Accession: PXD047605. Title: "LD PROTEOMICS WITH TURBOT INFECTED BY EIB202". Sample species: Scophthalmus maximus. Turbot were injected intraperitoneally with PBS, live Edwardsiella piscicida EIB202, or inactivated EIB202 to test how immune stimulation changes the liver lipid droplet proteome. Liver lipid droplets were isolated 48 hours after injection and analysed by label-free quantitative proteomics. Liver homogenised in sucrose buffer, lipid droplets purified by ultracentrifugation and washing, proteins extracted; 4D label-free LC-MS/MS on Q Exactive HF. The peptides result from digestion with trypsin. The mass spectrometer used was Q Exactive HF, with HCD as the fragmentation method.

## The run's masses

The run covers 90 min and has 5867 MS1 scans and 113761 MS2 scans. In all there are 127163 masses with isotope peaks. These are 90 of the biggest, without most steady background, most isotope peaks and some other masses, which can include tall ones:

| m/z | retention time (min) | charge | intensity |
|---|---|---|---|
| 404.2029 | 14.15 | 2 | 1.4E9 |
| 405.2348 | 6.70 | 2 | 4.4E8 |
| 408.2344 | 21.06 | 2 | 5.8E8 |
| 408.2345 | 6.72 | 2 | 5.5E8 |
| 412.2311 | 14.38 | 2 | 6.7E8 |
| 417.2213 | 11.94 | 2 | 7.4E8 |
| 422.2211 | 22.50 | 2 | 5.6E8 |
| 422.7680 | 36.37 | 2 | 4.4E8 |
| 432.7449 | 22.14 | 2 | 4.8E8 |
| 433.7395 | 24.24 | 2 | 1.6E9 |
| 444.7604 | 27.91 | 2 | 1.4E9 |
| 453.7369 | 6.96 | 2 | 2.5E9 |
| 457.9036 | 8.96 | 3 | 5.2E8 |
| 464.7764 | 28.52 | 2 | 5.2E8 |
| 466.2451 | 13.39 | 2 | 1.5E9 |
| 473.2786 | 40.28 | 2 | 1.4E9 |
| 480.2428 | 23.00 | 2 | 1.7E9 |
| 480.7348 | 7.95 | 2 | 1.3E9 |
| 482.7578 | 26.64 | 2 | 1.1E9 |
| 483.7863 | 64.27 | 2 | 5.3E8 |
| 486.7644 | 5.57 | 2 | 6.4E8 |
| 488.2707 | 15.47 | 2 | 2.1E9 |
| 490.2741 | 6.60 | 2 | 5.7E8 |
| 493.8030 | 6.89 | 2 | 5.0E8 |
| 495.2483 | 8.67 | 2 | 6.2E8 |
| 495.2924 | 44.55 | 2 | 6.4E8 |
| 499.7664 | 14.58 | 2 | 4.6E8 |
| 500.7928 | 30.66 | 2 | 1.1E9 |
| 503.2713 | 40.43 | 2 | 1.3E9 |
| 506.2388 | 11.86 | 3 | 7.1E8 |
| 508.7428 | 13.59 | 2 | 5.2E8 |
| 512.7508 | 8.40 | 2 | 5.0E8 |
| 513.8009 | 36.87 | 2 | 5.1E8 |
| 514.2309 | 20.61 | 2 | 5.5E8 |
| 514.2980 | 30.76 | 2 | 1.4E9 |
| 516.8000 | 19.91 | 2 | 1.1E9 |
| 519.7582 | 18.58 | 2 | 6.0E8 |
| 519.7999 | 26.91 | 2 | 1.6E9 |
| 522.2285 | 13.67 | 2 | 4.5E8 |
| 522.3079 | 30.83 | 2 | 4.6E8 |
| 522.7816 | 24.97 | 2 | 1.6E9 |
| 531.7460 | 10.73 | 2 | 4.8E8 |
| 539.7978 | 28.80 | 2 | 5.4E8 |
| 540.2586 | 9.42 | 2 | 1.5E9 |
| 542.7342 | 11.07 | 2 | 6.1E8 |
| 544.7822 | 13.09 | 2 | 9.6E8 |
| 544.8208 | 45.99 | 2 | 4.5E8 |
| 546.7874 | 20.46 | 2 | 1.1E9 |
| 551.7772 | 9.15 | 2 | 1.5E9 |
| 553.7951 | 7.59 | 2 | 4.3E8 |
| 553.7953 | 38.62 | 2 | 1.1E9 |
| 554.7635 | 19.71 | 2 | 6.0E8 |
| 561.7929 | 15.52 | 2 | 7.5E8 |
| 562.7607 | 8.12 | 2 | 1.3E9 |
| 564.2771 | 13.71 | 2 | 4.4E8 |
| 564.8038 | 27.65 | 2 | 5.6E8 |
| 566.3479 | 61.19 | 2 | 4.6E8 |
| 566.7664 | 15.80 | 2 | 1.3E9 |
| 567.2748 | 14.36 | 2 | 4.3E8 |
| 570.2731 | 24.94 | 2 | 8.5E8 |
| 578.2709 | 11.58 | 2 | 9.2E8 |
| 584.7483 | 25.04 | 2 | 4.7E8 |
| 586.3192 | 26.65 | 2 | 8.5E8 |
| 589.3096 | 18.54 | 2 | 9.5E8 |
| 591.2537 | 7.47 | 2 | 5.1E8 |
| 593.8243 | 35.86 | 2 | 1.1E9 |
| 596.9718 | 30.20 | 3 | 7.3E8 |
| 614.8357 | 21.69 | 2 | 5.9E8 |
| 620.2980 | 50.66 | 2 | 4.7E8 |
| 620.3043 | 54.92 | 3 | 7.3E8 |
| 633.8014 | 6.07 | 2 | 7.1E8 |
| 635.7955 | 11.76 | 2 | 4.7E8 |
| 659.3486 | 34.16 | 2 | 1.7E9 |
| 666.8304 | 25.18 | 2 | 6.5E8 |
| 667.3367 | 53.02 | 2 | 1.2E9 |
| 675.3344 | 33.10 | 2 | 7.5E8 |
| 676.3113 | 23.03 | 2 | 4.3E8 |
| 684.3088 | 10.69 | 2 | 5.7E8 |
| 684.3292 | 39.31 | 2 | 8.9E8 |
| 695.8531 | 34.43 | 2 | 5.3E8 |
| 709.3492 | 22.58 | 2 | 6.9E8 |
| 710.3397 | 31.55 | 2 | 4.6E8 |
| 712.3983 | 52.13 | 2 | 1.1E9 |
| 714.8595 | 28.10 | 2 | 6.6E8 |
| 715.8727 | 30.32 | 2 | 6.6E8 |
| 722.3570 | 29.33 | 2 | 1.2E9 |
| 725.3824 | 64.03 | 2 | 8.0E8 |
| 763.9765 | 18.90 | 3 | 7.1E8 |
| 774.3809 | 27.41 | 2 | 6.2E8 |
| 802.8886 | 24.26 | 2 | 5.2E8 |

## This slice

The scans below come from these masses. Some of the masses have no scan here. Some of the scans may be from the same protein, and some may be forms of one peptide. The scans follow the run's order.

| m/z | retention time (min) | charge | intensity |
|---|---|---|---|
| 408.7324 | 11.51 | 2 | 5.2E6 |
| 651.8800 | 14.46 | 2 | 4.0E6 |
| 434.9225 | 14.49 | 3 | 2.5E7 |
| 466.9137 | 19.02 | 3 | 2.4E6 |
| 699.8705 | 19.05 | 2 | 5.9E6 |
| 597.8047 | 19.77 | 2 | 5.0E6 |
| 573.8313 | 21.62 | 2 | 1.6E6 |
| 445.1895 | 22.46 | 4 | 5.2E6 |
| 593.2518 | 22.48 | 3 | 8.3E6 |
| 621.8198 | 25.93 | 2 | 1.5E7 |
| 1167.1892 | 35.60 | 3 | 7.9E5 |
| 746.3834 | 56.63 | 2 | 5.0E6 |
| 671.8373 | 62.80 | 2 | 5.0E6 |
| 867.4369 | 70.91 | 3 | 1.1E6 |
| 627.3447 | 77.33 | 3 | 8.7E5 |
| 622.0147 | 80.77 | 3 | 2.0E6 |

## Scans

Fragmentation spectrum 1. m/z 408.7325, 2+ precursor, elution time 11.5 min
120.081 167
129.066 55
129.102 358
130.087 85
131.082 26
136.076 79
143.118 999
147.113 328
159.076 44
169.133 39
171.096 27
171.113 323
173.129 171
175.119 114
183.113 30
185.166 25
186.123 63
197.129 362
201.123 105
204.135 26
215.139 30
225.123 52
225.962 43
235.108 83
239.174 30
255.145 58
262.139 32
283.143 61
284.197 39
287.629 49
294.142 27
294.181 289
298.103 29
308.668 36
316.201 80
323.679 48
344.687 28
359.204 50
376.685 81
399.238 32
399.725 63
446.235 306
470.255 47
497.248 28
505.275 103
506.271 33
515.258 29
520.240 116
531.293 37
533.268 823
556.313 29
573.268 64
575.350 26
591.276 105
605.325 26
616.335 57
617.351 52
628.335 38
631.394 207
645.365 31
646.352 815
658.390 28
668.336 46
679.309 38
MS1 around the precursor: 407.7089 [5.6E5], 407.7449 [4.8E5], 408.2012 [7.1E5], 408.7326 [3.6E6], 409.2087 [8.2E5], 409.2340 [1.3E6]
Annotation:
175.119: y1
359.204: y3
446.235: y4
533.268: y5
646.352: y6
323.679: y6^2
171.113: b2
284.197: b3
255.145: y2-NH3
515.258: y5-H2O
628.335: y6-H2O
143.118: a2
399.725: p-H2O^2
173.129: LS-CO internal
183.113: LS-H2O internal
201.123: LS internal
Peptide call: GILSSSPR
Match probability: 99%

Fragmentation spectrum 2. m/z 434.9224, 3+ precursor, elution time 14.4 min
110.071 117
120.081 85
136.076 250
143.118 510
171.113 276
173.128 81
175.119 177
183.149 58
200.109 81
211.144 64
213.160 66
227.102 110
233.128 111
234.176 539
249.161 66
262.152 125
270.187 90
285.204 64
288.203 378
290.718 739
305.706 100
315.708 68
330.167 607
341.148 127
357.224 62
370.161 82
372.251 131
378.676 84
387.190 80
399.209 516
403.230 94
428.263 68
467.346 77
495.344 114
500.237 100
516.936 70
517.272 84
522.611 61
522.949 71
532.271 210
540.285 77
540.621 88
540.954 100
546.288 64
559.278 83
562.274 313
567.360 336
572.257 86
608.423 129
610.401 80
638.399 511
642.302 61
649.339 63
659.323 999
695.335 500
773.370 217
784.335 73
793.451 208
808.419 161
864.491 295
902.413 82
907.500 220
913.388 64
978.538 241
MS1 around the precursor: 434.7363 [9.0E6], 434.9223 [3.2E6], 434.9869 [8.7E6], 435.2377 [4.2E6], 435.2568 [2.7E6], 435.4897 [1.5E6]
Annotation:
175.119: y1
288.203: y2
403.230: y3
532.271: y4
695.335: y5
808.419: y6
285.204: b2
495.344: b4
608.423: b5
467.346: a4
136.076: imm Y
Peptide call: RKPILYEDLR
Match probability: 99%

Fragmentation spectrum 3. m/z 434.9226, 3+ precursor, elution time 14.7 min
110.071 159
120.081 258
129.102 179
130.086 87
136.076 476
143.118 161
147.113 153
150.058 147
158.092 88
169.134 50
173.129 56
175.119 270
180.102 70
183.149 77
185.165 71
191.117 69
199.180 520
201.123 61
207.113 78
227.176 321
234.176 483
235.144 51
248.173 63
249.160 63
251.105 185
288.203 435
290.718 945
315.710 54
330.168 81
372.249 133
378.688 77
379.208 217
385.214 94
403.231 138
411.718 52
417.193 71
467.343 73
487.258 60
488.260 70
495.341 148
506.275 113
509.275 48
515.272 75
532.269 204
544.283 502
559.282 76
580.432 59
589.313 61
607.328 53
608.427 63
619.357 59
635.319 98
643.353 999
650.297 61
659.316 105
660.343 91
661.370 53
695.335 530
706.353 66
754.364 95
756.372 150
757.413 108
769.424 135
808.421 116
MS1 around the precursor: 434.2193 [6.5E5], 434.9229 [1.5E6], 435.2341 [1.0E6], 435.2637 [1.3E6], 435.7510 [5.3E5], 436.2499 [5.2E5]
Same precursor as scan 2 and at about the same time. The peaks in common include scan 2's b4, b5, y1, y2, y3, y4, y5 and y6.
Annotation:
175.119: y1
288.203: y2
403.231: y3
532.269: y4
695.335: y5
808.421: y6
495.341: b4
248.173: b4^2
608.427: b5
158.092: y1-NH3
385.214: y3-H2O
467.343: a4
580.432: a5
136.076: imm Y
Peptide call: RKPILYEDLR
Match probability: 99%

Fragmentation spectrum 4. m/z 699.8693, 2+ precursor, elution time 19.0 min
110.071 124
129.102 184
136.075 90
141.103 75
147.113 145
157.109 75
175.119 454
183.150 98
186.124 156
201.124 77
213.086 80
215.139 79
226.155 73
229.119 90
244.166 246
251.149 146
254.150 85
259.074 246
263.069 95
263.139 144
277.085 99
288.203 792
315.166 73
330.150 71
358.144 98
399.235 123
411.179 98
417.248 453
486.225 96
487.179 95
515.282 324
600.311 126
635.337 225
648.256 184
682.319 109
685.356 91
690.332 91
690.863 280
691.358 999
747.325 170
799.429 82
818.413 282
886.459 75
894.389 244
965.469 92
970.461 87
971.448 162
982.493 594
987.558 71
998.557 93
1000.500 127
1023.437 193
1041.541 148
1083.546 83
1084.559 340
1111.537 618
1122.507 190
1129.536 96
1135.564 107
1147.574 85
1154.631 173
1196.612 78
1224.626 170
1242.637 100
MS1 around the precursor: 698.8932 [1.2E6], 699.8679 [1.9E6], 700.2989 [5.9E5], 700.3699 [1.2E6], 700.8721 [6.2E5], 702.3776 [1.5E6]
Annotation:
175.119: y1
288.203: y2
417.248: y3
799.429: y7
886.459: y8
1000.500: y9
1129.536: y10
1242.637: y11
399.235: b3
600.311: b5
982.493: b9
1111.537: b10
1224.626: b11
157.109: y1-H2O
685.356: y6-NH3
965.469: b9-NH3
1083.546: a10
690.863: p-H2O^2
691.358: p-NH3^2
Peptide call: RLENSPLGDEIR
Match probability: 99%
Probably co-isolated: EM[Oxidation]VEFVQDDDR/2 at m/z 699.80, with b2 277.085, y5 648.256, y6 747.325, y7 894.389, y8 1023.437, y9 1122.507

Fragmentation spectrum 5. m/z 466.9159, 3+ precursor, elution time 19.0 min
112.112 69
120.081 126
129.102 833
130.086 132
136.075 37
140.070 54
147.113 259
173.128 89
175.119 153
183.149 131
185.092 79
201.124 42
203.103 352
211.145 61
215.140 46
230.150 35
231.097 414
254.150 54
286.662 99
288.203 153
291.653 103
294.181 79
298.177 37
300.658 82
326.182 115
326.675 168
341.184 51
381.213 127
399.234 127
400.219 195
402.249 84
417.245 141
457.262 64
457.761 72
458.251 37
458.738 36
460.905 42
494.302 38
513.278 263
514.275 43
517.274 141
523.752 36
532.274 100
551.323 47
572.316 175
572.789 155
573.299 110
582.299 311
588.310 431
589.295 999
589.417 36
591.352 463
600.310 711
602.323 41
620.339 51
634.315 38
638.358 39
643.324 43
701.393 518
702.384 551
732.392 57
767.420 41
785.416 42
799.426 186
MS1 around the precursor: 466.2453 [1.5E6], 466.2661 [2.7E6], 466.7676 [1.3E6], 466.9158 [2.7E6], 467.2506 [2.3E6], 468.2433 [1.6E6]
The same neutral mass as scan 4, in a different charge state and at about the same time. Shared peaks include that scan's b3, b5, y1, y2, y3 and y7.
Annotation:
175.119: y1
288.203: y2
417.245: y3
532.274: y4
589.295: y5
702.384: y6
799.426: y7
400.219: y7^2
399.234: b3
513.278: b4
600.310: b5
300.658: b5^2
582.299: b5-H2O
291.653: b5-H2O^2
572.316: a5
298.177: SPL internal
Peptide call: RLENSPLGDEIR
Match probability: 99%
Probably co-isolated: TEIADLNR/2 at m/z 466.25, with b2 231.097, y3 402.249, y4 517.274, y5 588.310, y6 701.393

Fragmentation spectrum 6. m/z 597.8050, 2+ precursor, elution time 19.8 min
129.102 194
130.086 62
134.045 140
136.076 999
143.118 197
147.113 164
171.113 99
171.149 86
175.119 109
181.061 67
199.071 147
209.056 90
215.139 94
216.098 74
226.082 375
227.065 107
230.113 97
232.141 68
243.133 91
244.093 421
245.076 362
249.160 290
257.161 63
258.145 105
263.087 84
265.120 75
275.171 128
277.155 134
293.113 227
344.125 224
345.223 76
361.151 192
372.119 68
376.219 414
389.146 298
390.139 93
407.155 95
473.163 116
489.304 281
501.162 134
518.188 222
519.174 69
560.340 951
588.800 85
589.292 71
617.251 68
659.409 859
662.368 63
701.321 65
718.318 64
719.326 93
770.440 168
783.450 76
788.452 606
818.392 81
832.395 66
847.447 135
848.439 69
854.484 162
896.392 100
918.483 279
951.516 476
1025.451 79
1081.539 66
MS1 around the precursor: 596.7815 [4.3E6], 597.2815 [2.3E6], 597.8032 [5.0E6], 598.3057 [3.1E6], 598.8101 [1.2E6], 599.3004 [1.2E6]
Annotation:
147.113: y1
275.171: y2
376.219: y3
489.304: y4
560.340: y5
659.409: y6
788.452: y7
951.516: y8
244.093: b2
407.155: b3
129.102: y1-H2O
130.086: y1-NH3
257.161: y2-H2O
258.145: y2-NH3
770.440: y7-H2O
226.082: b2-H2O
227.065: b2-NH3
389.146: b3-H2O
518.188: b4-H2O
519.174: b4-NH3
617.251: b5-H2O
216.098: a2
588.800: p-H2O^2
589.292: p-NH3^2
143.118: VA-CO internal
171.113: VA internal
215.139: LT internal
230.113: TQ internal
265.120: YE-CO internal
293.113: YE internal
136.076: imm Y
Peptide call: ENYEVALTQK
Match probability: 99%
Probably co-isolated: IYAGQM[Oxidation]AVLGR/2 at m/z 597.82, with y1 175.119, y2 232.141, b2 277.155, y3 345.223, y6 662.368, y8 847.447, y9 918.483, y10 1081.539

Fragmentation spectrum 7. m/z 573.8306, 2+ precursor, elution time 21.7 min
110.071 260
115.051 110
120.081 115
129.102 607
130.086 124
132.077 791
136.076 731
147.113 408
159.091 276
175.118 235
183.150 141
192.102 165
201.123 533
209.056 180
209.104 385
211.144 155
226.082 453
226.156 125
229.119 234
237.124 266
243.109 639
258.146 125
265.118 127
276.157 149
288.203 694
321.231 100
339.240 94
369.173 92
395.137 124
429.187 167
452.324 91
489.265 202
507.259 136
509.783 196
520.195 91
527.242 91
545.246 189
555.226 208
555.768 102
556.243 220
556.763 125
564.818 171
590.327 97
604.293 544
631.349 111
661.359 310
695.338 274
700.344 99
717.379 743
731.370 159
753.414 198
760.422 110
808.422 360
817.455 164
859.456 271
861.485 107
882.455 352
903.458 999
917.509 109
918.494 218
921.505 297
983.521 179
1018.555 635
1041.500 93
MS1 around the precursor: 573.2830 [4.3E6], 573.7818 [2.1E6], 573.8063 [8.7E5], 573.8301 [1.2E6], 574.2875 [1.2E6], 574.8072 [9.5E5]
Compared with scan 2, the neutral mass is about 156.10 Da lighter. The peaks in common include scan 2's y1, y2, y5 and y6. Shifted by that mass: that scan's b4 to 339.240 (b3 here), b5 to 452.324 (b4 here).
Annotation:
175.118: y1
288.203: y2
695.338: y5
808.422: y6
921.505: y7
1018.555: y8
509.783: y8^2
226.156: b2
339.240: b3
452.324: b4
859.456: b7
321.231: b3-H2O
136.076: imm Y
Peptide call: KPILYEDLR
Match probability: 99%
Probably co-isolated: NQWIDNVEK/2 at m/z 573.28, with y1 147.113, b2 243.109, y2 276.157, b3 429.187, y4 489.265, y5 604.293, y6 717.379, y7 903.458

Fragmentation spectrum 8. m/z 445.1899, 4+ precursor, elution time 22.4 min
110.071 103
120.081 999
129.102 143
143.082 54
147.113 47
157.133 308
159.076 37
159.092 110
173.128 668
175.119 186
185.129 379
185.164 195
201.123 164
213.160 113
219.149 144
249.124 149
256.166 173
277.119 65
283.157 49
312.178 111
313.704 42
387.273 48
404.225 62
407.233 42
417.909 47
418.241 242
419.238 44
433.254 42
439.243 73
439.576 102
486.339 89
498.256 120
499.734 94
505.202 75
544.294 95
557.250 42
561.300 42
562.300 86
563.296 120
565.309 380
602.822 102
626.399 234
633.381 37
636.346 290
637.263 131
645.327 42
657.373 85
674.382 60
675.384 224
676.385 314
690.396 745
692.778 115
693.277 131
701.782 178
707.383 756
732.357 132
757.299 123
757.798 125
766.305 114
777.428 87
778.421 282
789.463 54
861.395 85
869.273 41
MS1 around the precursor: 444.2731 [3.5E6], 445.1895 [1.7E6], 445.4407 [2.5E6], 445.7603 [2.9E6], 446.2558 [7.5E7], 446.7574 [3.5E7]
Annotation:
175.119: y1
312.178: y2
498.256: y3
645.327: y4
732.357: y5
861.395: y6
499.734: y7^2
557.250: y8^2
637.263: y9^2
701.782: y10^2
766.305: y11^2
692.778: y10-H2O^2
693.277: y10-NH3^2
757.299: y11-H2O^2
757.798: y11-NH3^2
219.149: a2
110.071: imm H
120.081: imm F
159.092: imm W
Peptide call: VFEEC[Carbamidomethyl]DHESFWHR
Match probability: 99%

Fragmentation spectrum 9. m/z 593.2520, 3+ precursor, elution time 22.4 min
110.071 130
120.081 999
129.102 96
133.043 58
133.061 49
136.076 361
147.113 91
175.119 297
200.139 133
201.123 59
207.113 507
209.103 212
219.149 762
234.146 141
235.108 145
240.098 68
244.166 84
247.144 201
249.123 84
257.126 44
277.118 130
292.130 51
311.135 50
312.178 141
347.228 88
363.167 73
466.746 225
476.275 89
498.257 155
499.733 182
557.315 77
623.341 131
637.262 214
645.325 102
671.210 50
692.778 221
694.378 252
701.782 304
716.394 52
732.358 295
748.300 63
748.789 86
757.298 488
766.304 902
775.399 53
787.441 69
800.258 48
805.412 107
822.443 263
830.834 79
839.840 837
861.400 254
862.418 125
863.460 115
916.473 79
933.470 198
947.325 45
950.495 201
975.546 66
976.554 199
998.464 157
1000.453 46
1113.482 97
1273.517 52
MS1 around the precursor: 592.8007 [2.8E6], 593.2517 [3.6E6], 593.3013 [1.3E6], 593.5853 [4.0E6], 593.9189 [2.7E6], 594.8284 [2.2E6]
Same neutral mass as scan 8, at another charge and at about the same time. Recurring here: scan 8's y3, y4, y5, y6, y7^2, y9^2, y10^2 and y11^2.
Annotation:
175.119: y1
312.178: y2
498.257: y3
645.325: y4
732.358: y5
861.400: y6
998.464: y7
499.733: y7^2
1113.482: y8
1273.517: y9
637.262: y9^2
701.782: y10^2
766.304: y11^2
839.840: y12^2
247.144: b2
692.778: y10-H2O^2
757.298: y11-H2O^2
830.834: y12-H2O^2
219.149: a2
249.123: FE-CO internal
277.118: FE internal
110.071: imm H
120.081: imm F
133.043: imm C(cam)
Peptide call: VFEEC[Carbamidomethyl]DHESFWHR
Match probability: 99%
Probably co-isolated: AYQQAFEISK/2 at m/z 592.80, with y1 147.113, y2 234.146, b2 235.108, y3 347.228, b3 363.167, y4 476.275, y5 623.341, y6 694.378, y8 950.495

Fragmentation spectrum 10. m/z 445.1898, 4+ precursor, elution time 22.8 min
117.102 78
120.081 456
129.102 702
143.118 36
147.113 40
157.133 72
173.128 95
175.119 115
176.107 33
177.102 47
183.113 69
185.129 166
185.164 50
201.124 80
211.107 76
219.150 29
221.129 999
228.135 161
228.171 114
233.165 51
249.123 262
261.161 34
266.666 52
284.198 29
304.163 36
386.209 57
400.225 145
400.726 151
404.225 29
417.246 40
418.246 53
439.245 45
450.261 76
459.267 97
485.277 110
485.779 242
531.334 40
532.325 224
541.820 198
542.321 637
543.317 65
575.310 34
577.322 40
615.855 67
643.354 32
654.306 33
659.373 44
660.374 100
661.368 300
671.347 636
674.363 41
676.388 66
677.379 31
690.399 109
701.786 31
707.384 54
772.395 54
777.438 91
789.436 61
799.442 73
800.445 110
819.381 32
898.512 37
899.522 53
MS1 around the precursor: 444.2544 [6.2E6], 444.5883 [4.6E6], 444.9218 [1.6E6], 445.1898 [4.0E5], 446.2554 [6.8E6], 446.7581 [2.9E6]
Annotation:
175.119: y1
701.786: y10^2
219.150: a2
120.081: imm F
Peptide call: VFEEC[Carbamidomethyl]DHESFWHR
Match probability: 60%

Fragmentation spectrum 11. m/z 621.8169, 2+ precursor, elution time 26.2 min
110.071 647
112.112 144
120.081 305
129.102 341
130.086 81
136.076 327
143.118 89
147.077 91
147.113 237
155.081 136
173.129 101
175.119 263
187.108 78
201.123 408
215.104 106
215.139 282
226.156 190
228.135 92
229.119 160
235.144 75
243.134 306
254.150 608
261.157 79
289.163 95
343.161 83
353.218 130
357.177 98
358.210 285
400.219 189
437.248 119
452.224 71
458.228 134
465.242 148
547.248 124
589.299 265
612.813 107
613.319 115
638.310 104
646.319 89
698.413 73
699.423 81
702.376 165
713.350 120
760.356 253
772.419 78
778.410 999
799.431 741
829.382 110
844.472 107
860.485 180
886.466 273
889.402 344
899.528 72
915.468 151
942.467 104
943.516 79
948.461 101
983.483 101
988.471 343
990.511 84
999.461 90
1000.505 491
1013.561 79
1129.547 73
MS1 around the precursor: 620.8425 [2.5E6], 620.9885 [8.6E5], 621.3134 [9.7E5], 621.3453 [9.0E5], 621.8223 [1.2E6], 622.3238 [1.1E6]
Relative to scan 4, this peptide measures about 156.10 Da lighter. Recurring here: scan 4's y1, y7, y8, y9 and y10. Moved by the same mass: that scan's b3 to 243.134 (b2 here).
Annotation:
175.119: y1
589.299: y5
702.376: y6
799.431: y7
400.219: y7^2
886.466: y8
1000.505: y9
1129.547: y10
243.134: b2
357.177: b3
983.483: y9-NH3
215.139: a2
612.813: p-H2O^2
613.319: p-H2O^2 13C
Peptide call: LENSPLGDEIR
Match probability: 90%

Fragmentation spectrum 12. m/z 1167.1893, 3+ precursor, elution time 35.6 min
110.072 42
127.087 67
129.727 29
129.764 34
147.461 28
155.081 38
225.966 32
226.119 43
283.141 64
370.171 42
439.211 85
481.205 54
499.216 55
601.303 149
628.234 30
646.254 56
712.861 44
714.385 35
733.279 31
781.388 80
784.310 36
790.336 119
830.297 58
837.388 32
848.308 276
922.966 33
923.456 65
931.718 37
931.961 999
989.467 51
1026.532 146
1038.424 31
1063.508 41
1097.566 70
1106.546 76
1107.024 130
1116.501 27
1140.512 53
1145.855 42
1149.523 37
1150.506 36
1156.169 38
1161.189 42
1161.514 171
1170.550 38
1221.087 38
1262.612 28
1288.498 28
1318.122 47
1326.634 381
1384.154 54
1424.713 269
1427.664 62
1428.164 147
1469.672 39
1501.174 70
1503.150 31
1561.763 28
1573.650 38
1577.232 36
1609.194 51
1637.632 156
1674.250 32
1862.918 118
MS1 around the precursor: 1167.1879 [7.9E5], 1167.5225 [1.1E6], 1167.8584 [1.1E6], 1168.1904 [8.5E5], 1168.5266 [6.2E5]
Annotation:
601.303: y5
714.385: y6
1026.532: y9
1097.566: y10
1424.713: y13
712.861: y13^2
1561.763: y14
781.388: y14^2
1862.918: y17
931.961: y17^2
989.467: y18^2
1106.546: y20^2
1170.550: y21^2
1221.087: y22^2
1326.634: y24^2
1384.154: y25^2
1427.664: y26^2
1501.174: y27^2
1609.194: y29^2
155.081: b2
283.141: b3
370.171: b4
499.216: b5
646.254: b6
733.279: b7
848.308: b8
1288.498: b12
1637.632: b15
1038.424: b19^2
922.966: y17-H2O^2
923.456: y17-NH3^2
1318.122: y24-NH3^2
481.205: b5-H2O
628.234: b6-H2O
784.310: b8-CH4SO
830.297: b8-H2O
127.087: a2
1145.855: p-CH4SO^3
1161.189: p-H2O^3
1161.514: p-NH3^3
226.119: PQ internal
439.211: PGFH internal
110.072: imm H
1428.164: y26^2 13C
Peptide call: GPQSEM[Oxidation]SDPNTQSFDPGFHPTEAPSQLPNNTR
Match probability: 98%

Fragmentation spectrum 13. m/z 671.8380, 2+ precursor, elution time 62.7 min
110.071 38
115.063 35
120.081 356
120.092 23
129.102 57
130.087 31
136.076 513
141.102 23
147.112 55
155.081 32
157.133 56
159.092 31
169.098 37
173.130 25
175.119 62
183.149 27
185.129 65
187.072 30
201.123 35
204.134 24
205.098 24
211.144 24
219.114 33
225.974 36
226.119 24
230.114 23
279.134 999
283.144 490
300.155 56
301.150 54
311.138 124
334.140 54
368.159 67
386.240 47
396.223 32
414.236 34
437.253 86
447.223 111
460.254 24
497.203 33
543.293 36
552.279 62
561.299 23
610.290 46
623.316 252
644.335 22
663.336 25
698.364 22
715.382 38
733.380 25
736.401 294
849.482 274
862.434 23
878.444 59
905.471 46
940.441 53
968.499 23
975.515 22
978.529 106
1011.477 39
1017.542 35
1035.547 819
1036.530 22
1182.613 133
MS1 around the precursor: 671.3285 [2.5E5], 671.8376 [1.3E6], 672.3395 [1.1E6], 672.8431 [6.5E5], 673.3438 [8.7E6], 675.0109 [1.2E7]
Annotation:
147.112: y1
204.134: y2
940.441: y9
1011.477: y10
185.129: b2
460.254: b5
129.102: y1-H2O
130.087: y1-NH3
157.133: a2
120.081: imm F
Peptide call: LAFAGFC[Carbamidomethyl]GLMAGK
Match probability: 90%

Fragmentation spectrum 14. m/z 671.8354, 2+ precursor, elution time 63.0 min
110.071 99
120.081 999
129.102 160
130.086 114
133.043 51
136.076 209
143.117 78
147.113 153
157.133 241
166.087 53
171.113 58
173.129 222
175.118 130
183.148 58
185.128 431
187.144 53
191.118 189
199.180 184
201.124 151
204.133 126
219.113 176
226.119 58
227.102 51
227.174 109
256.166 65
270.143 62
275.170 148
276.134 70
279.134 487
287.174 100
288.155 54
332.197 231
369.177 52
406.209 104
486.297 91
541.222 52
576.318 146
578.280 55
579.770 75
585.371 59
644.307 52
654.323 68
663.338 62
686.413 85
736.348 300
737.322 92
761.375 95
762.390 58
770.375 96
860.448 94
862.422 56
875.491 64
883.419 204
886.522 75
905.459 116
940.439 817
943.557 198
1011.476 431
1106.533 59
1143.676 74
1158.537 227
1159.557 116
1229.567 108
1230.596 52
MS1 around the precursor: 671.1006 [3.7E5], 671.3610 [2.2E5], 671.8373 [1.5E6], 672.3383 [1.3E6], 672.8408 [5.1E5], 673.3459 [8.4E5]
Same precursor as scan 13 and at about the same time. The peaks in common include scan 13's b2, y1, y2, y9 and y10.
Annotation:
147.113: y1
204.133: y2
275.170: y3
406.209: y4
576.318: y6
736.348: y7
883.419: y8
940.439: y9
1011.476: y10
1158.537: y11
579.770: y11^2
1229.567: y12
185.128: b2
332.197: b3
129.102: y1-H2O
130.086: y1-NH3
157.133: a2
143.117: GL-CO internal
171.113: GL internal
191.118: AF-CO internal
219.113: AF internal
276.134: FAG internal
120.081: imm F
133.043: imm C(cam)
Peptide call: LAFAGFC[Carbamidomethyl]GLMAGK
Match probability: 99%

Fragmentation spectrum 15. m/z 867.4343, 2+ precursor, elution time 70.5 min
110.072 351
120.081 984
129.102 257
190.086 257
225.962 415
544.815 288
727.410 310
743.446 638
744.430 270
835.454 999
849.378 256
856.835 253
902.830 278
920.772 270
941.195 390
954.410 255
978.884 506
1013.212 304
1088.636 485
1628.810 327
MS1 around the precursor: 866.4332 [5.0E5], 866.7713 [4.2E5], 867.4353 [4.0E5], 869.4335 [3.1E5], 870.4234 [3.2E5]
Annotation: none
Peptide call: no peptide assigned

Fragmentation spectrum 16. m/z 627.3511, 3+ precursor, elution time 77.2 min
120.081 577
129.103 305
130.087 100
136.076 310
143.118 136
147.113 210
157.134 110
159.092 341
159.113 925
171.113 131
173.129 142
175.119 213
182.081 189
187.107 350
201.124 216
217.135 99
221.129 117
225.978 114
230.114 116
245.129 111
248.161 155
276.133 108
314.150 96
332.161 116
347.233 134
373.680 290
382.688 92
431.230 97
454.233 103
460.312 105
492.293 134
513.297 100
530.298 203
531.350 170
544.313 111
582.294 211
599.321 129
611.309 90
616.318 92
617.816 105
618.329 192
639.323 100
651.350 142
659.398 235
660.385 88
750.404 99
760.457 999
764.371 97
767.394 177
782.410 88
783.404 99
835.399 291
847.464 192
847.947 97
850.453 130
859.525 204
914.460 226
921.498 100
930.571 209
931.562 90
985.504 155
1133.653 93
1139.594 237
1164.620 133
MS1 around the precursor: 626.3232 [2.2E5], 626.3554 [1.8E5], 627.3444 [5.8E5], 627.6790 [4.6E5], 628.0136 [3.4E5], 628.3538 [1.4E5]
Annotation:
147.113: y1
248.161: y2
347.233: y3
460.312: y4
531.350: y5
760.457: y7
859.525: y8
930.571: y9
1164.620: y11
847.464: y16^2
187.107: b2
431.230: b4
129.103: y1-H2O
130.087: y1-NH3
530.298: y10-H2O^2
599.321: b6-H2O
159.113: a2
143.118: AV-CO internal
171.113: AV internal
173.129: VT-CO internal
201.124: VT internal
217.135: PF-CO internal
230.114: TQ internal
245.129: PF internal
314.150: PFS-H2O internal
332.161: PFS internal
120.081: imm F
Peptide call: SVPFSVVSM[Oxidation]AVTQALVTK
Match probability: 90%

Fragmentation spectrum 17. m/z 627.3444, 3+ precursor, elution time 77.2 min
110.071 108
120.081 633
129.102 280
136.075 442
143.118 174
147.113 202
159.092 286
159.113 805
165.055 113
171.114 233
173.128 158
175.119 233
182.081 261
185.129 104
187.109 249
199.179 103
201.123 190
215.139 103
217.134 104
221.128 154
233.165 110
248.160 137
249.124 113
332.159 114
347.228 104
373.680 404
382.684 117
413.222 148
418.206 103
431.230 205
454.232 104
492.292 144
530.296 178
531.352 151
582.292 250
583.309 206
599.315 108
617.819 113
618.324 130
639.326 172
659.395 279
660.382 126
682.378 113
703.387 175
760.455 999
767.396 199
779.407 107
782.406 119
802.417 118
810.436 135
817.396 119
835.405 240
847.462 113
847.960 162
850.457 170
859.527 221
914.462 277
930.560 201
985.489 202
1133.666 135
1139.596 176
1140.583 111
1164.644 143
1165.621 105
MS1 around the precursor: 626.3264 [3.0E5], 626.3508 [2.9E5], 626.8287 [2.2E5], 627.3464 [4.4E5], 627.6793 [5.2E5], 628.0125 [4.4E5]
Same precursor as scan 16 and at about the same time. Recurring here: that scan's y2, y3, y5, y7, y8, y9, y11 and y16^2.
Annotation:
147.113: y1
248.160: y2
347.228: y3
531.352: y5
760.455: y7
859.527: y8
930.560: y9
1164.644: y11
847.462: y16^2
187.109: b2
431.230: b4
129.102: y1-H2O
530.296: y10-H2O^2
413.222: b4-H2O
599.315: b6-H2O
159.113: a2
332.159: PFS internal
120.081: imm F
847.960: y16^2 13C
Peptide call: SVPFSVVSM[Oxidation]AVTQALVTK
Match probability: 98%

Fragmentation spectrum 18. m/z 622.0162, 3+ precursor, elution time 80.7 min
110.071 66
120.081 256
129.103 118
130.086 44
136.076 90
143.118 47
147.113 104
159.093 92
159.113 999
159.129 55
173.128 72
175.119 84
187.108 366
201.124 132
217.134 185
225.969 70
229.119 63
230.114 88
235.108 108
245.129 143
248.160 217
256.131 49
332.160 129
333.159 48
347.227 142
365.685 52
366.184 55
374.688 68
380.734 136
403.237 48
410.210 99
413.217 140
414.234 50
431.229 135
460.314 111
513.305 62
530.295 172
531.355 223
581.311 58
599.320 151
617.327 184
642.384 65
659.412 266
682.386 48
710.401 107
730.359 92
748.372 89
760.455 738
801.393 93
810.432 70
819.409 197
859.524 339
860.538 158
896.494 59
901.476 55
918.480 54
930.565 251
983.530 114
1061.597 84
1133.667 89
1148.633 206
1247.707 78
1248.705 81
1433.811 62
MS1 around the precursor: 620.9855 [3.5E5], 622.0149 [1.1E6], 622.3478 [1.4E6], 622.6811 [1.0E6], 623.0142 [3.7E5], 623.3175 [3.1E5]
Against scan 17, the neutral mass is about 15.98 Da lighter. The peaks in common include that scan's b4, y1, y2, y3, y5, y7, y8 and y9.
Annotation:
147.113: y1
248.160: y2
347.227: y3
460.314: y4
531.355: y5
659.412: y6
760.455: y7
380.734: y7^2
859.524: y8
930.565: y9
1061.597: y10
1148.633: y11
1247.707: y12
1433.811: y14
187.108: b2
431.229: b4
617.327: b6
129.103: y1-H2O
130.086: y1-NH3
642.384: y6-NH3
413.217: b4-H2O
599.320: b6-H2O
159.113: a2
403.237: a4
173.128: VT-CO internal
201.124: VT internal
217.134: PF-CO internal
230.114: TQ internal
235.108: FS internal
245.129: PF internal
332.160: PFS internal
414.234: TQAL internal
530.295: PFSVV internal
120.081: imm F
1248.705: y12 13C
Peptide call: SVPFSVVSMAVTQALVTK
Match probability: 99%

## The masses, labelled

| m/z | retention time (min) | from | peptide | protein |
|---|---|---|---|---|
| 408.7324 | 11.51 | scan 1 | GILSSSPR | OCIA domain-containing protein 1 (A0A2U9BQ25) |
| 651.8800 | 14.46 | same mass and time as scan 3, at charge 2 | RKPILYEDLR | OCIA domain-containing protein 1 (A0A2U9BQ25) |
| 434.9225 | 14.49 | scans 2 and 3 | RKPILYEDLR | OCIA domain-containing protein 1 (A0A2U9BQ25) |
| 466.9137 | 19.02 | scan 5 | RLENSPLGDEIR | OCIA domain-containing protein 1 (A0A2U9BQ25) |
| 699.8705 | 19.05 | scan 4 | RLENSPLGDEIR | OCIA domain-containing protein 1 (A0A2U9BQ25) |
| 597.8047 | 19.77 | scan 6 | ENYEVALTQK | OCIA domain-containing protein 1 (A0A2U9BQ25) |
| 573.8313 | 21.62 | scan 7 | KPILYEDLR | OCIA domain-containing protein 1 (A0A2U9BQ25) |
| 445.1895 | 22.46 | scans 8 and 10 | VFEEC[Carbamidomethyl]DHESFWHR | OCIA domain-containing protein 1 (A0A2U9BQ25) |
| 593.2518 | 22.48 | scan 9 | VFEEC[Carbamidomethyl]DHESFWHR | OCIA domain-containing protein 1 (A0A2U9BQ25) |
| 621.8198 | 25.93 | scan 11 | LENSPLGDEIR | OCIA domain-containing protein 1 (A0A2U9BQ25) |
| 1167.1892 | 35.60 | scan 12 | GPQSEM[Oxidation]SDPNTQSFDPGFHPTEAPSQLPNNTR | OCIA domain-containing protein 1 (A0A2U9BQ25) |
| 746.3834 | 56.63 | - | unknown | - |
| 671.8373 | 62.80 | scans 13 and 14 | LAFAGFC[Carbamidomethyl]GLMAGK | OCIA domain-containing protein 1 (A0A2U9BQ25) |
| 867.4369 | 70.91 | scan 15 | unknown | - |
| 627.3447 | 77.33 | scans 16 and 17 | SVPFSVVSM[Oxidation]AVTQALVTK | OCIA domain-containing protein 1 (A0A2U9BQ25) |
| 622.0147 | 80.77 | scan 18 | SVPFSVVSMAVTQALVTK | OCIA domain-containing protein 1 (A0A2U9BQ25) |

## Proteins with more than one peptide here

- Scans 1, 2, 3, 4, 5, 6, 7, 8, 9, 11, 12, 13, 14, 16, 17 and 18: 10 peptides of OCIA domain-containing protein 1 (LOC118312286, A0A2U9BQ25). These scans cover residues 34-72, 79-91, 104-115, 127-158, 195-204 and 209-218 of its 249 residues. Scan 10 may belong here too.